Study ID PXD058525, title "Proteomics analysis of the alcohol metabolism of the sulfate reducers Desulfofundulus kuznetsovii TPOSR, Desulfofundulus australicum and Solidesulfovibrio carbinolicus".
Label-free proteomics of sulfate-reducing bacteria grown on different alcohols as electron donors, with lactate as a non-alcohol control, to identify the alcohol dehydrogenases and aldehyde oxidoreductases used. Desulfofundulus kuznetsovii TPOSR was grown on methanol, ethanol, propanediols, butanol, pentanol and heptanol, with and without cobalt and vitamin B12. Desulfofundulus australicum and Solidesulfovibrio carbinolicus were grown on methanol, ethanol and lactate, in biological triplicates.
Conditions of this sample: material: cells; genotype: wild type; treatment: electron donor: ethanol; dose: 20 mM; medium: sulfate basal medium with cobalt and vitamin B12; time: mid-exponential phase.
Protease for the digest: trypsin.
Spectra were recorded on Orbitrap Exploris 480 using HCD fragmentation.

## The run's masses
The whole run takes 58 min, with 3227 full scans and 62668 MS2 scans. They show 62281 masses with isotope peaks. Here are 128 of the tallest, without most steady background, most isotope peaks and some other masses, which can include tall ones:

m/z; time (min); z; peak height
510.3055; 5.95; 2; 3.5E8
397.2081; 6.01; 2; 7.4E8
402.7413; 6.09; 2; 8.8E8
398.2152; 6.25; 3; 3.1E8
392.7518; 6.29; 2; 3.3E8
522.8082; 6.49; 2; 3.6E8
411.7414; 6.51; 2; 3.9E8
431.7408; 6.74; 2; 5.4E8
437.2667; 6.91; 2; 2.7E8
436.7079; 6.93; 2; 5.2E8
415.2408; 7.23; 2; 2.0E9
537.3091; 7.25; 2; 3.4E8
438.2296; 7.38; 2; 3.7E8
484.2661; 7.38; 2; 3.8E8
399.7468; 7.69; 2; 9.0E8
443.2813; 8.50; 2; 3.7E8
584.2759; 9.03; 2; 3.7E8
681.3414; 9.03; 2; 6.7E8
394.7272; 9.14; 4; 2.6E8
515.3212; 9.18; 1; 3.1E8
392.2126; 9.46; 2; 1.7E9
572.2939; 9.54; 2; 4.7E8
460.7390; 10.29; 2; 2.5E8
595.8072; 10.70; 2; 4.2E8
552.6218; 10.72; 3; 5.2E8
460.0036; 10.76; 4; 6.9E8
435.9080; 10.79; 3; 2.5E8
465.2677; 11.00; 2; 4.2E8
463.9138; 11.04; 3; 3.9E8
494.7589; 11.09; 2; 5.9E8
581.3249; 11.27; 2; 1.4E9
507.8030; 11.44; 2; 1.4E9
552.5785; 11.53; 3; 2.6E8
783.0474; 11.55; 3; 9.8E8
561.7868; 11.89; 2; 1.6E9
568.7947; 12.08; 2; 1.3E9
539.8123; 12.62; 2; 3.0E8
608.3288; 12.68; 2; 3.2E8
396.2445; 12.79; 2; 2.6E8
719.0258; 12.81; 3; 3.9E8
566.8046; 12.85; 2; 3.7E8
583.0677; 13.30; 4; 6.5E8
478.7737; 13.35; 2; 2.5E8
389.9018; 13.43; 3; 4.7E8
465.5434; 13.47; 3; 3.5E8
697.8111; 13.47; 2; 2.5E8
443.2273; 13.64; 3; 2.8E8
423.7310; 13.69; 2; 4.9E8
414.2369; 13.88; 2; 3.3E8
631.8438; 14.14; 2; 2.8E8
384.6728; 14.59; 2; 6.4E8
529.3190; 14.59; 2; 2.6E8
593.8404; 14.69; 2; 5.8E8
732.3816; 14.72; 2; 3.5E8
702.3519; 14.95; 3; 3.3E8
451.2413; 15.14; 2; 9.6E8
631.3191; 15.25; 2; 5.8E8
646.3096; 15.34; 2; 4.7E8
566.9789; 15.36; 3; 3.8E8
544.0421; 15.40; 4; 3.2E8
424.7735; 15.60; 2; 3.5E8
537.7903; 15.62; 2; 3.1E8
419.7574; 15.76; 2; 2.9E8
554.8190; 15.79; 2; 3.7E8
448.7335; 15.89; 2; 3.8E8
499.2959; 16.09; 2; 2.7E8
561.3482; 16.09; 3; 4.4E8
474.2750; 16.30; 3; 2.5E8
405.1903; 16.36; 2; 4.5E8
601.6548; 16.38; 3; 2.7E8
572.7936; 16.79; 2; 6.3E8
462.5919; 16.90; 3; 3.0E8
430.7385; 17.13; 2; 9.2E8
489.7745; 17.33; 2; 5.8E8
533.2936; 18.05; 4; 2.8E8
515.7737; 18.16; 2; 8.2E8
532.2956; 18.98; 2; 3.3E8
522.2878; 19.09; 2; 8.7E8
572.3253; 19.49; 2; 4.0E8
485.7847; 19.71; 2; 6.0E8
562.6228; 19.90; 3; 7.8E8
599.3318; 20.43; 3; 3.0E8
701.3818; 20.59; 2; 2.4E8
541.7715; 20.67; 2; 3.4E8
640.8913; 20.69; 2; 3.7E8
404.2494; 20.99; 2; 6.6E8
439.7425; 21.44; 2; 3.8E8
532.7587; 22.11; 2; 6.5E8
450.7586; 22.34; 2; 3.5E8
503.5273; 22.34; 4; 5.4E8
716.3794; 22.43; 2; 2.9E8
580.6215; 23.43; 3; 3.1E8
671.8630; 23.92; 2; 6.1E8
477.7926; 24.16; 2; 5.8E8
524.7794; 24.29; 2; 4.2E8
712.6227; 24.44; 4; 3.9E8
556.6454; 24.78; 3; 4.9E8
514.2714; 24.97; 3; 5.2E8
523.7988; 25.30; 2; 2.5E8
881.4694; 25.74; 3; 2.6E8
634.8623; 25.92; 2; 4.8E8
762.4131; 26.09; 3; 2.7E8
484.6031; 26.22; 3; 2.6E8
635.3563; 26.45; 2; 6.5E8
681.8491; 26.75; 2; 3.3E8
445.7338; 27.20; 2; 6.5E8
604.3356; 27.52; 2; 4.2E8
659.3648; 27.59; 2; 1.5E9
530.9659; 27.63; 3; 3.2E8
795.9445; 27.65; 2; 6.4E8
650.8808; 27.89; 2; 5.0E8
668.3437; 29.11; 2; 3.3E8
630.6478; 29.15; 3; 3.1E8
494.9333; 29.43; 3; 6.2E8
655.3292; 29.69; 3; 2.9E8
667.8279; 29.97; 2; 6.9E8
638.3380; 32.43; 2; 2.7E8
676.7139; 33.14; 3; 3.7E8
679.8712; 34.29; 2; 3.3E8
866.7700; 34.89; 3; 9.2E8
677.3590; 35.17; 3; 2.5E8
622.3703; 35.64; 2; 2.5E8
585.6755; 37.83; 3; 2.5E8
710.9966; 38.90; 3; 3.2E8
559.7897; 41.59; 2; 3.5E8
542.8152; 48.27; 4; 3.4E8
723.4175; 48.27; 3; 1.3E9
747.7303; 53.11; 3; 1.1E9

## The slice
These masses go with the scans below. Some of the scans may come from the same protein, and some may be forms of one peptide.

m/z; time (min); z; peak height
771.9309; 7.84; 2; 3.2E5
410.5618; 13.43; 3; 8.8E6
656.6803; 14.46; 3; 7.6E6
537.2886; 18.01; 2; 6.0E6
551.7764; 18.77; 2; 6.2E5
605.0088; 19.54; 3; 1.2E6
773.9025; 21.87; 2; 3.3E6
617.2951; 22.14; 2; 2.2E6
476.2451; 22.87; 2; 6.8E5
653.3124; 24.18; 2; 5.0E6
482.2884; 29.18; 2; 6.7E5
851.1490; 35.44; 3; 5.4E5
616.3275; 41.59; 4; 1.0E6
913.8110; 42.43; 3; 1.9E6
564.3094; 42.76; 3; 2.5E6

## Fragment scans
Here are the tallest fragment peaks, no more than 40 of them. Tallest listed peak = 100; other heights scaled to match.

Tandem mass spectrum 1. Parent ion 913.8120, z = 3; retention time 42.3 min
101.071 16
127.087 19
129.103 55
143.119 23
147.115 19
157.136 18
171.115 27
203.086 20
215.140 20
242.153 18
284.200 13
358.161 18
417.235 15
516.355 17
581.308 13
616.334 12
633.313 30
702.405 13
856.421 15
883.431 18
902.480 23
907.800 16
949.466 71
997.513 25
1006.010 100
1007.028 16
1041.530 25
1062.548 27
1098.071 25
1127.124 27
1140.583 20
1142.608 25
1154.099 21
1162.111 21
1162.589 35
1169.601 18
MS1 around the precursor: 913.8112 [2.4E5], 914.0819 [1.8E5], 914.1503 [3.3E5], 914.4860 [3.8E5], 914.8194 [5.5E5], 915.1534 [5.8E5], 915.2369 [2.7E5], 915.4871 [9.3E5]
Ions assigned:
immonium Q 101.071
internal-LGL 284.200
y4 417.235
y6 616.334
b17-NH3²⁺ 883.431
p-H2O³⁺ 907.800
b18²⁺ 949.466
b19²⁺ 1006.010
b10 1041.530
b20²⁺ 1062.548
b21²⁺ 1098.071
b22²⁺ 1162.111
Peptide call: VSELKGPQSDVKQGDVDDLLAQLGLD - 90%
Source protein: Uncharacterized protein (C3Y92_10690, A0A4P6HKB6, Solidesulfovibrio carbinolicus)

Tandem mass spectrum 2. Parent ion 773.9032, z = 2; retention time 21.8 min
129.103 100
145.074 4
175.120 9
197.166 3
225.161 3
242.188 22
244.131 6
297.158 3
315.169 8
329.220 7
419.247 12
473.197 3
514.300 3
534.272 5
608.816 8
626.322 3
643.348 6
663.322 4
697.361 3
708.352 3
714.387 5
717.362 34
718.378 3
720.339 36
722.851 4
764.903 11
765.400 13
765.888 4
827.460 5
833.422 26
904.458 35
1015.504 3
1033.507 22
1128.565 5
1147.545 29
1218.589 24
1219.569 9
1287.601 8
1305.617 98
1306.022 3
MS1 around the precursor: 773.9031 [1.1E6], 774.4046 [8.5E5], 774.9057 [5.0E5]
Ions assigned:
y1 175.120
b2-NH3 225.161
b2 242.188
b3 329.220
y3 419.247
b5 514.300
y4 534.272
b6-NH3 626.322
b6 643.348
y5 663.322
b7-NH3 697.361
y13-H2O²⁺ 708.352
b7 714.387
y13²⁺ 717.362
y6 720.339
p-H2O²⁺ 764.903
p-NH3²⁺ 765.400
b8 827.460
y7 833.422
y8 904.458
y9-H2O 1015.504
y9 1033.507
b11 1128.565
y10 1147.545
y11 1218.589
y12-H2O 1287.601
y12 1305.617
Peptide call: LKSANEALGEDLMR - 99%
Source protein: Uncharacterized protein (C3Y92_10690, A0A4P6HKB6, Solidesulfovibrio carbinolicus)

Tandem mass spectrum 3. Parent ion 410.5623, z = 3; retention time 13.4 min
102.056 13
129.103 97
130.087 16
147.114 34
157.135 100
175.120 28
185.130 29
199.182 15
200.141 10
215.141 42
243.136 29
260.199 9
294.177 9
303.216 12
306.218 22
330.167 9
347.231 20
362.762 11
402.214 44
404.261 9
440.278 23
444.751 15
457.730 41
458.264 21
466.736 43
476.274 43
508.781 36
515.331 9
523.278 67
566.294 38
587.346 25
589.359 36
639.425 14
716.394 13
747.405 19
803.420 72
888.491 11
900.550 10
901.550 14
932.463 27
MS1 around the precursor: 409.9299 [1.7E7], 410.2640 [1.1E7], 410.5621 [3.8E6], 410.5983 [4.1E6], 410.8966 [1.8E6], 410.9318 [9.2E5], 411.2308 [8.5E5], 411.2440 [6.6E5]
Ions assigned:
immonium E 102.056
a2 157.135
y1 175.120
b2 185.130
internal-LE-CO 215.141
internal-LE 243.136
y4²⁺ 294.177
y2 303.216
internal-LES 330.167
y6²⁺ 402.214
y3 440.278
y7-H2O²⁺ 457.730
y7²⁺ 466.736
y8²⁺ 523.278
y4 587.346
y5 716.394
y6 803.420
y7 932.463
Peptide call: ALLESEFHKR - 99%
Source protein: Uncharacterized protein (C3Y92_10690, A0A4P6HKB6, Solidesulfovibrio carbinolicus)

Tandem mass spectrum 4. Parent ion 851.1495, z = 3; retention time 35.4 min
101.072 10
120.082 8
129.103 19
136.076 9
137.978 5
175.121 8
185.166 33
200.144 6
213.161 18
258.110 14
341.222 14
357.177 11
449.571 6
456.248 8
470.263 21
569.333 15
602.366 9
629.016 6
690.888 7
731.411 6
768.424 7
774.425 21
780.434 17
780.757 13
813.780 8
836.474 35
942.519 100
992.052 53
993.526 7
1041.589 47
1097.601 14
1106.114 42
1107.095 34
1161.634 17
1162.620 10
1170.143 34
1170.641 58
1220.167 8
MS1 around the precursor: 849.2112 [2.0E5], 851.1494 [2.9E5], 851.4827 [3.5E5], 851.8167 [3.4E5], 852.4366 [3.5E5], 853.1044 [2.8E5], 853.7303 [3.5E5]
Ions assigned:
immonium Q 101.072
y1 175.121
a2 185.166
b2 213.161
internal-QE 258.110
b3 341.222
internal-VQE 357.177
internal-VQEV 456.248
b4 470.263
b5 569.333
y5 602.366
y6 731.411
b14²⁺ 768.424
y21³⁺ 780.434
y15²⁺ 836.474
y17²⁺ 942.519
y18²⁺ 992.052
y19²⁺ 1041.589
y20-NH3²⁺ 1097.601
y20²⁺ 1106.114
y21-NH3²⁺ 1161.634
y21²⁺ 1170.143
y21²⁺ 13C 1170.641
Peptide call: IVQEVVPDLRESIGATIEKEVAR - 90%
Source protein: Uncharacterized protein (C3Y92_10690, A0A4P6HKB6, Solidesulfovibrio carbinolicus)

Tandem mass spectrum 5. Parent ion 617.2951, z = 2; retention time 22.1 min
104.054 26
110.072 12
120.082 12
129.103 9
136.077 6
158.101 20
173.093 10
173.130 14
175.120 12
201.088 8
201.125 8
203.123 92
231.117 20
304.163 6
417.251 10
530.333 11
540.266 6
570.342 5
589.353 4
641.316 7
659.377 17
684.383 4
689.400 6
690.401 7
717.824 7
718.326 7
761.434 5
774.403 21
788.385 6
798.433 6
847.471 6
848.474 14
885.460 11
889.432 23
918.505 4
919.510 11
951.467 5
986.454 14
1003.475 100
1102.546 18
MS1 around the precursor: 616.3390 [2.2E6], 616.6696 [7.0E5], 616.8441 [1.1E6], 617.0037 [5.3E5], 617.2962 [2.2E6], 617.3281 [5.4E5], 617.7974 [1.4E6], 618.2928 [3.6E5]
Ions assigned:
immonium M 104.054
y1 175.120
a2 203.123
b2 231.117
y2 304.163
y3 417.251
y4 530.333
y5 659.377
y6 774.403
y7 889.432
y8-NH3 986.454
y8 1003.475
y9 1102.546
Peptide call: MVNDDELLER - 99%
Source protein: Uncharacterized protein (C3Y92_10690, A0A4P6HKB6, Solidesulfovibrio carbinolicus)
Further peaks fit a co-eluting peptide: FSLSNNGGAPLR/2 at m/z 616.82, with y6 570.342, y7 684.383, y8 798.433, y9 885.460

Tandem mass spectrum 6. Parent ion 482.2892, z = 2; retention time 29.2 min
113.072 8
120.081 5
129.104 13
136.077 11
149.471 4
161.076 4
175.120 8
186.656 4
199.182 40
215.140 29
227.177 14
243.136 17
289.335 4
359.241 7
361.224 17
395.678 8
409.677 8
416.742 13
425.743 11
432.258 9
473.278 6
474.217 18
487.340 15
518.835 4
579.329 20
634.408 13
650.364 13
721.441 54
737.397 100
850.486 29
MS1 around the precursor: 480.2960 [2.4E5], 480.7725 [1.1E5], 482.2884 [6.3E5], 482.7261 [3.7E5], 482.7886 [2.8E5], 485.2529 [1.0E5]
Ions assigned:
immonium F 120.081
y1 175.120
a2 199.182
b2 227.177
y8-H2O²⁺ 416.742
y8²⁺ 425.743
y4 432.258
p-H2O²⁺ 473.278
y5 579.329
y6 650.364
y7 737.397
y8 850.486
Peptide call: LLSAFSLGR - 99%
Source protein: Signaling protein (C3Y92_18915, A0A4P6HPH6, Solidesulfovibrio carbinolicus)

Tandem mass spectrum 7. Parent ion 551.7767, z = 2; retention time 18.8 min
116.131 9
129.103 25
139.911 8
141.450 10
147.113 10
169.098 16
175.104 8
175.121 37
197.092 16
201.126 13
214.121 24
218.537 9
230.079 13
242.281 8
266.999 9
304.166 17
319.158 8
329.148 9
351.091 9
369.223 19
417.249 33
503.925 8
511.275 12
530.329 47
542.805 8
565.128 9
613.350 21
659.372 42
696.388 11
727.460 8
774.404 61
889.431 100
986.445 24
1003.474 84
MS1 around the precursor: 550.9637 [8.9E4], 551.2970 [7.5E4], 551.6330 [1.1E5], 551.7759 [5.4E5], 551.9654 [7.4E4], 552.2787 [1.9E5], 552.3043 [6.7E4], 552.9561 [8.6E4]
Against scan 5, the neutral mass is about 131.04 Da lighter. Shared peaks include that scan's y1, y2, y3, y4, y5, y6, y7 and y8.
Ions assigned:
y1 175.121
b2-NH3 197.092
b2 214.121
internal-ND 230.079
y2 304.166
b3 329.148
y3 417.249
y4 530.329
y5 659.372
y6 774.404
y7 889.431
y8-NH3 986.445
y8 1003.474
Peptide call: VNDDELLER - 99%
Source protein: Uncharacterized protein (C3Y92_10690, A0A4P6HKB6, Solidesulfovibrio carbinolicus)

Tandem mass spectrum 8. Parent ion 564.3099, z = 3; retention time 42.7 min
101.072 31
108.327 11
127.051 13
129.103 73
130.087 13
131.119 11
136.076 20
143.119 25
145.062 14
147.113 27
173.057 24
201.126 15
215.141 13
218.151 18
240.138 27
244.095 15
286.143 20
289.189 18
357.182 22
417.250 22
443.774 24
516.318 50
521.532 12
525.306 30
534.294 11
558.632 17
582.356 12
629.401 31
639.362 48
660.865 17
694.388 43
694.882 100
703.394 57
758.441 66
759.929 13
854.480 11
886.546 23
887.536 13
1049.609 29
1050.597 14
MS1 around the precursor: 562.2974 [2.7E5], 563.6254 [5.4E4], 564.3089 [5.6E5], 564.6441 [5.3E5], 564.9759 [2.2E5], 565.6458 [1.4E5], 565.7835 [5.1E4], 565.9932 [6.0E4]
Ions assigned:
immonium Q 101.072
y1-H2O 129.103
y1-NH3 130.087
immonium Y 136.076
a2 145.062
y1 147.113
b2 173.057
y2-NH3 201.126
y2 218.151
internal-QD 244.095
b3 286.143
y3 289.189
internal-LQD 357.182
y4 417.250
y8²⁺ 443.774
y5 516.318
y9²⁺ 525.306
internal-IYKE 534.294
p-NH3³⁺ 558.632
y6 629.401
y11²⁺ 639.362
y12-H2O²⁺ 694.388
y12-NH3²⁺ 694.882
y12²⁺ 703.394
y7 758.441
y13²⁺ 759.929
y8 886.546
y9 1049.609
Peptide call: DGLQDIYKEIVQAAK - 99%
Source protein: Uncharacterized protein (C3Y92_10690, A0A4P6HKB6, Solidesulfovibrio carbinolicus)

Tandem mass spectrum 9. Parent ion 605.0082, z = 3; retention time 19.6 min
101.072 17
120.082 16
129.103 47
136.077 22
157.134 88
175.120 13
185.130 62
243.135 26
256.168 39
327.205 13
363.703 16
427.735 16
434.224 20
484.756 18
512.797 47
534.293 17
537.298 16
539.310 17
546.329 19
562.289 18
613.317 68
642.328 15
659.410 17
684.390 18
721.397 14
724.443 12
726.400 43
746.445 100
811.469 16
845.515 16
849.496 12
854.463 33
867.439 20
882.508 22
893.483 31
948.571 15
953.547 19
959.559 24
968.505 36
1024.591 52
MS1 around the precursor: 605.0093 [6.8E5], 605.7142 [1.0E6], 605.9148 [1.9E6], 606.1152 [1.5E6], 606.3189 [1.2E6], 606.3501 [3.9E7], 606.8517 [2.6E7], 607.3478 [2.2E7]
Ions assigned:
immonium Q 101.072
y1-H2O 129.103
b6²⁺ 363.703
b7²⁺ 427.735
b8²⁺ 484.756
b9²⁺ 534.293
y5 546.329
b5 613.317
y6 659.410
b6 726.400
y7 746.445
y8 845.515
b7 854.463
y9 959.559
b8 968.505
Peptide call: MRPVELQNVSLEAAKK - 90%
Source protein: Signaling protein (C3Y92_18915, A0A4P6HPH6, Solidesulfovibrio carbinolicus)
Further peaks fit a co-eluting peptide: AIAAASHVKVEL/2 at m/z 604.86, with b2 185.130, b3 256.168, b4 327.205, y6 724.443, y7 811.469, b9 849.496, y8 882.508, b10 948.571, y9 953.547, y10 1024.591

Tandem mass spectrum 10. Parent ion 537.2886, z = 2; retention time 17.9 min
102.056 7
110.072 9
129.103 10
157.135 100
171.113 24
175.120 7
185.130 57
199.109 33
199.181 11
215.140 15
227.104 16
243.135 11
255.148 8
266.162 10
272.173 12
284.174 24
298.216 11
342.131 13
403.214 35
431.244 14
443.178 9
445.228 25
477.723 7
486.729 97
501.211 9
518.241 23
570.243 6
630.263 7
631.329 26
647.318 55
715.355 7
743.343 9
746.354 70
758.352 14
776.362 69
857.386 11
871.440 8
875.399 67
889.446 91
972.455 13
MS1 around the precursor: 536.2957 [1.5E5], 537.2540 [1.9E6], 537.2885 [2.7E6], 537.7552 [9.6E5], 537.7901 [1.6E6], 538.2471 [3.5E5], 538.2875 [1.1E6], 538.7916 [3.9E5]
Compared with scan 3, the neutral mass is about 156.10 Da lighter. The peaks in common include that scan's b2. Shifted by that mass, divided by the ion's charge: that scan's y3 to 284.174 (y2 here), y4 to 431.244 (y3 here), y6 to 647.318 (y5 here), y7 to 776.362 (y6 here), y8²⁺ to 445.228 (y7²⁺ here).
Ions assigned:
immonium E 102.056
immonium H 110.072
y1-H2O 129.103
a2 157.135
b2 185.130
internal-LE-CO 215.140
internal-LE 243.135
y2-H2O 266.162
y2 284.174
b3 298.216
y3 431.244
y7²⁺ 445.228
internal-SEFH 501.211
y5 647.318
y6-H2O 758.352
y6 776.362
y7-H2O 871.440
y7 889.446
Peptide call: ALLESEFHK - 99%
Source protein: Uncharacterized protein (C3Y92_10690, A0A4P6HKB6, Solidesulfovibrio carbinolicus)
Further peaks fit a co-eluting peptide: TPEDLDMPR/2 at m/z 537.25, with y1 175.120, b2 199.109, y2 272.173, y3 403.214, b4 443.178, y4 518.241, y5 631.329, y6 746.354, y7 875.399, y8 972.455

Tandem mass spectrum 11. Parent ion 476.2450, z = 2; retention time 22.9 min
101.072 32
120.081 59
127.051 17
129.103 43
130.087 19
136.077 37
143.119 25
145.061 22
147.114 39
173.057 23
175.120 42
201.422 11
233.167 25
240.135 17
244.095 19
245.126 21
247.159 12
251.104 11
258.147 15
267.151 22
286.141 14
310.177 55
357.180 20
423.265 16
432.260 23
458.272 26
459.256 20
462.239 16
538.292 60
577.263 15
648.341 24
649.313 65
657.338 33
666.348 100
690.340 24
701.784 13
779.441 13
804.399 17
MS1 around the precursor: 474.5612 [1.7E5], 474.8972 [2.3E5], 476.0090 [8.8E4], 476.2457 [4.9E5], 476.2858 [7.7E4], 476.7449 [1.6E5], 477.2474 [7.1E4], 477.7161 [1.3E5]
Against scan 8, this peptide measures about 739.43 Da lighter. Recurring here: that scan's b2, b3 and y1. Moved by the same mass: scan 8's y9 to 310.177 (y2 here).
Ions assigned:
immonium Q 101.072
y1-H2O 129.103
y1-NH3 130.087
immonium Y 136.077
a2 145.061
y1 147.114
b2 173.057
internal-QD 244.095
a3 258.147
b3 286.141
y2 310.177
internal-LQD 357.180
y3 423.265
y4 538.292
y5-H2O 648.341
y5-NH3 649.313
y5 666.348
y6 779.441
Peptide call: DGLQDIYK - 99%
Source protein: Uncharacterized protein (C3Y92_10690, A0A4P6HKB6, Solidesulfovibrio carbinolicus)

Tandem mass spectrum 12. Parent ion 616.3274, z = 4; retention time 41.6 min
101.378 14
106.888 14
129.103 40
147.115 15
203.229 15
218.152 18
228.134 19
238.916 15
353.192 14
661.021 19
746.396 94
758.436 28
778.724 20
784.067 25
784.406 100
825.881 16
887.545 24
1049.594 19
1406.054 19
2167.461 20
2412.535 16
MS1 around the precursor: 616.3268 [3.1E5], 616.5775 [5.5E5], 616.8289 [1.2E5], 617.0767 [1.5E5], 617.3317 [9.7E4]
Compared with scan 8, the neutral mass is about 771.37 Da heavier. Recurring here: scan 8's y1, y2, y7 and y9.
Ions assigned:
y1-H2O 129.103
y1 147.115
y2 218.152
b2 228.134
y7 758.436
y9 1049.594
Peptide call: LNQEMRDGLQDIYKEIVQAAK - 90%
Source protein: Uncharacterized protein (C3Y92_10690, A0A4P6HKB6, Solidesulfovibrio carbinolicus)

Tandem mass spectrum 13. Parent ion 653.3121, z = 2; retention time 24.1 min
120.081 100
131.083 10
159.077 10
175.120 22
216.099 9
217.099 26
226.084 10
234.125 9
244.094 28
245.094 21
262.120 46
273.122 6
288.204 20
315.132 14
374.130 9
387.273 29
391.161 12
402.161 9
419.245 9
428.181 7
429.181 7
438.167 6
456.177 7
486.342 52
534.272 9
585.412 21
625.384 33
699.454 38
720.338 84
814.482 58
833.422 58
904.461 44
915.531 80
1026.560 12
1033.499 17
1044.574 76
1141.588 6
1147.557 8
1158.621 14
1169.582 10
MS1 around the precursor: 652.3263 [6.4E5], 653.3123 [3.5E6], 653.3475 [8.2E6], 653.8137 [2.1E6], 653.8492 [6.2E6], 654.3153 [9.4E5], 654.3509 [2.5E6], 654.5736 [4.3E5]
Compared with scan 2, the neutral mass is about 241.18 Da lighter. Shared peaks include scan 2's y1, y3, y4, y6, y7, y8, y9 and y10. Moved by the same mass: scan 2's b5 to 273.122 (b3 here), b6 to 402.161 (b4 here).
Ions assigned:
a2 131.083
b2 159.077
y1 175.120
b3 273.122
internal-ANE 315.132
b4 402.161
y3 419.245
b5-NH3 456.177
y4 534.272
y6 720.338
y7 833.422
y8 904.461
y9 1033.499
y10 1147.557
Peptide call: SANEALGEDLMR - 99%
Source protein: Uncharacterized protein (C3Y92_10690, A0A4P6HKB6, Solidesulfovibrio carbinolicus)

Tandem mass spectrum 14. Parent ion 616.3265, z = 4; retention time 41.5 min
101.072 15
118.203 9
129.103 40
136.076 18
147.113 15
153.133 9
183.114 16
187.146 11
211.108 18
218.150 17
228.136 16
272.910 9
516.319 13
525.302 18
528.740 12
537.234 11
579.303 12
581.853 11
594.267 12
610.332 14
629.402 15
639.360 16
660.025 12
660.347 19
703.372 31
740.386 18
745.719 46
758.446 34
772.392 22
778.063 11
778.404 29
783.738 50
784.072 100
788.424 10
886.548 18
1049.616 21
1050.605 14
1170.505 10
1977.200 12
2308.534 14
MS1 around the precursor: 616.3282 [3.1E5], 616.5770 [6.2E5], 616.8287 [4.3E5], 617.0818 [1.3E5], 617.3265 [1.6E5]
Same precursor as scan 12 and at about the same time. The peaks in common include scan 12's b2, y1, y2, y7 and y9.
Ions assigned:
immonium Q 101.072
y1-H2O 129.103
immonium Y 136.076
y1 147.113
b2-NH3 211.108
y2 218.150
b2 228.136
y5 516.319
y9²⁺ 525.302
y10²⁺ 581.853
y6 629.402
y11²⁺ 639.360
y17³⁺ 660.025
y19³⁺ 745.719
y7 758.446
b6 772.392
y20³⁺ 783.738
y20³⁺ 13C 784.072
y8 886.548
y9 1049.616
Peptide call: LNQEMRDGLQDIYKEIVQAAK - 99%
Source protein: Uncharacterized protein (C3Y92_10690, A0A4P6HKB6, Solidesulfovibrio carbinolicus)

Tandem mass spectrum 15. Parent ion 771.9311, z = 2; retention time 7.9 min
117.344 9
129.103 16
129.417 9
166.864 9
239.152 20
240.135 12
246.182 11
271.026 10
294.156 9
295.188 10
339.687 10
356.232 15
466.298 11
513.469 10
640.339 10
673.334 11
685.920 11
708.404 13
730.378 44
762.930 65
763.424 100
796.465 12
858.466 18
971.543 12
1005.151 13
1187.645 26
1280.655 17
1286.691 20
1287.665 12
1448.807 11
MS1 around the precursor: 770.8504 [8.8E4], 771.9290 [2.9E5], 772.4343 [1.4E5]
Ions assigned:
y1-H2O 129.103
b2-H2O 239.152
b2-NH3 240.135
y2 246.182
b3 356.232
b12-H2O²⁺ 640.339
y7 730.378
p-H2O²⁺ 762.930
p-NH3²⁺ 763.424
b7-NH3 796.465
y8 858.466
y9 971.543
y11 1187.645
b12-NH3 1280.655
y12 1286.691
Peptide call: QKVSELKGPQSDVK - 90%
Source protein: Uncharacterized protein (C3Y92_10690, A0A4P6HKB6, Solidesulfovibrio carbinolicus)

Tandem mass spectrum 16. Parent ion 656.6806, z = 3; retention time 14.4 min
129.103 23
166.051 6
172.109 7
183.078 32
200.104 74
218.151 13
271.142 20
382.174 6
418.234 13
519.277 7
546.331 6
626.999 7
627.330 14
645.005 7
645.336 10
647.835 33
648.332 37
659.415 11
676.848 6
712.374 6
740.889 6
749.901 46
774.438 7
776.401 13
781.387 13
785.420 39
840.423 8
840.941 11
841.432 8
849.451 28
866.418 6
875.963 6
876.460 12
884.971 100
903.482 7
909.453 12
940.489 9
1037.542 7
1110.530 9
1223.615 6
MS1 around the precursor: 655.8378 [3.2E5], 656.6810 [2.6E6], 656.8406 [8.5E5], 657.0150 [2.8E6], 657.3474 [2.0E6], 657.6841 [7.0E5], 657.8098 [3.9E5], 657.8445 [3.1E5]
Ions assigned:
y1-H2O 129.103
a2 172.109
b2-NH3 183.078
b2 200.104
y2 218.151
b3 271.142
b4-NH3 382.174
y4 418.234
y5 546.331
y6 659.415
y13-H2O²⁺ 740.889
y13²⁺ 749.901
y7 774.438
y14²⁺ 785.420
y15-NH3²⁺ 840.941
y15²⁺ 849.451
y16-H2O²⁺ 875.963
y16-NH3²⁺ 876.460
y16²⁺ 884.971
y8 903.482
y17-NH3²⁺ 940.489
Peptide call: AQAQAPDRNIEDLKAEAK - 99%
Source protein: Uncharacterized protein (C3Y92_10690, A0A4P6HKB6, Solidesulfovibrio carbinolicus)

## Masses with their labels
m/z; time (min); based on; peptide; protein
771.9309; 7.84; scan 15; QKVSELKGPQSDVK; Uncharacterized protein (A0A4P6HKB6)
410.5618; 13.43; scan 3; ALLESEFHKR; Uncharacterized protein (A0A4P6HKB6)
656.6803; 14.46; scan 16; AQAQAPDRNIEDLKAEAK; Uncharacterized protein (A0A4P6HKB6)
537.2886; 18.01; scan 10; ALLESEFHK; Uncharacterized protein (A0A4P6HKB6)
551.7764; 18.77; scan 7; VNDDELLER; Uncharacterized protein (A0A4P6HKB6)
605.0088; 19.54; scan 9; MRPVELQNVSLEAAKK; Signaling protein (A0A4P6HPH6)
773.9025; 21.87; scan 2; LKSANEALGEDLMR; Uncharacterized protein (A0A4P6HKB6)
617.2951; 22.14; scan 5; MVNDDELLER; Uncharacterized protein (A0A4P6HKB6)
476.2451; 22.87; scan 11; DGLQDIYK; Uncharacterized protein (A0A4P6HKB6)
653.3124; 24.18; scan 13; SANEALGEDLMR; Uncharacterized protein (A0A4P6HKB6)
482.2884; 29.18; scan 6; LLSAFSLGR; Signaling protein (A0A4P6HPH6)
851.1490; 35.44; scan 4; IVQEVVPDLRESIGATIEKEVAR; Uncharacterized protein (A0A4P6HKB6)
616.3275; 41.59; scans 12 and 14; LNQEMRDGLQDIYKEIVQAAK; Uncharacterized protein (A0A4P6HKB6)
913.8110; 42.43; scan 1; VSELKGPQSDVKQGDVDDLLAQLGLD; Uncharacterized protein (A0A4P6HKB6)
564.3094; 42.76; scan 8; DGLQDIYKEIVQAAK; Uncharacterized protein (A0A4P6HKB6)

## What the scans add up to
- Scans 1, 2, 3, 4, 5, 7, 8, 10, 11, 12, 13, 14, 15 and 16: 13 peptides of Uncharacterized protein (C3Y92_10690, A0A4P6HKB6, Solidesulfovibrio carbinolicus). These scans cover residues 1-10, 15-37, 42-72, 147-160 and 202-247 of its 247 residues.
- Scans 6 and 9: 2 peptides of Signaling protein (C3Y92_18915, A0A4P6HPH6, Solidesulfovibrio carbinolicus). These scans cover residues 200-215 and 537-545 of its 674 residues.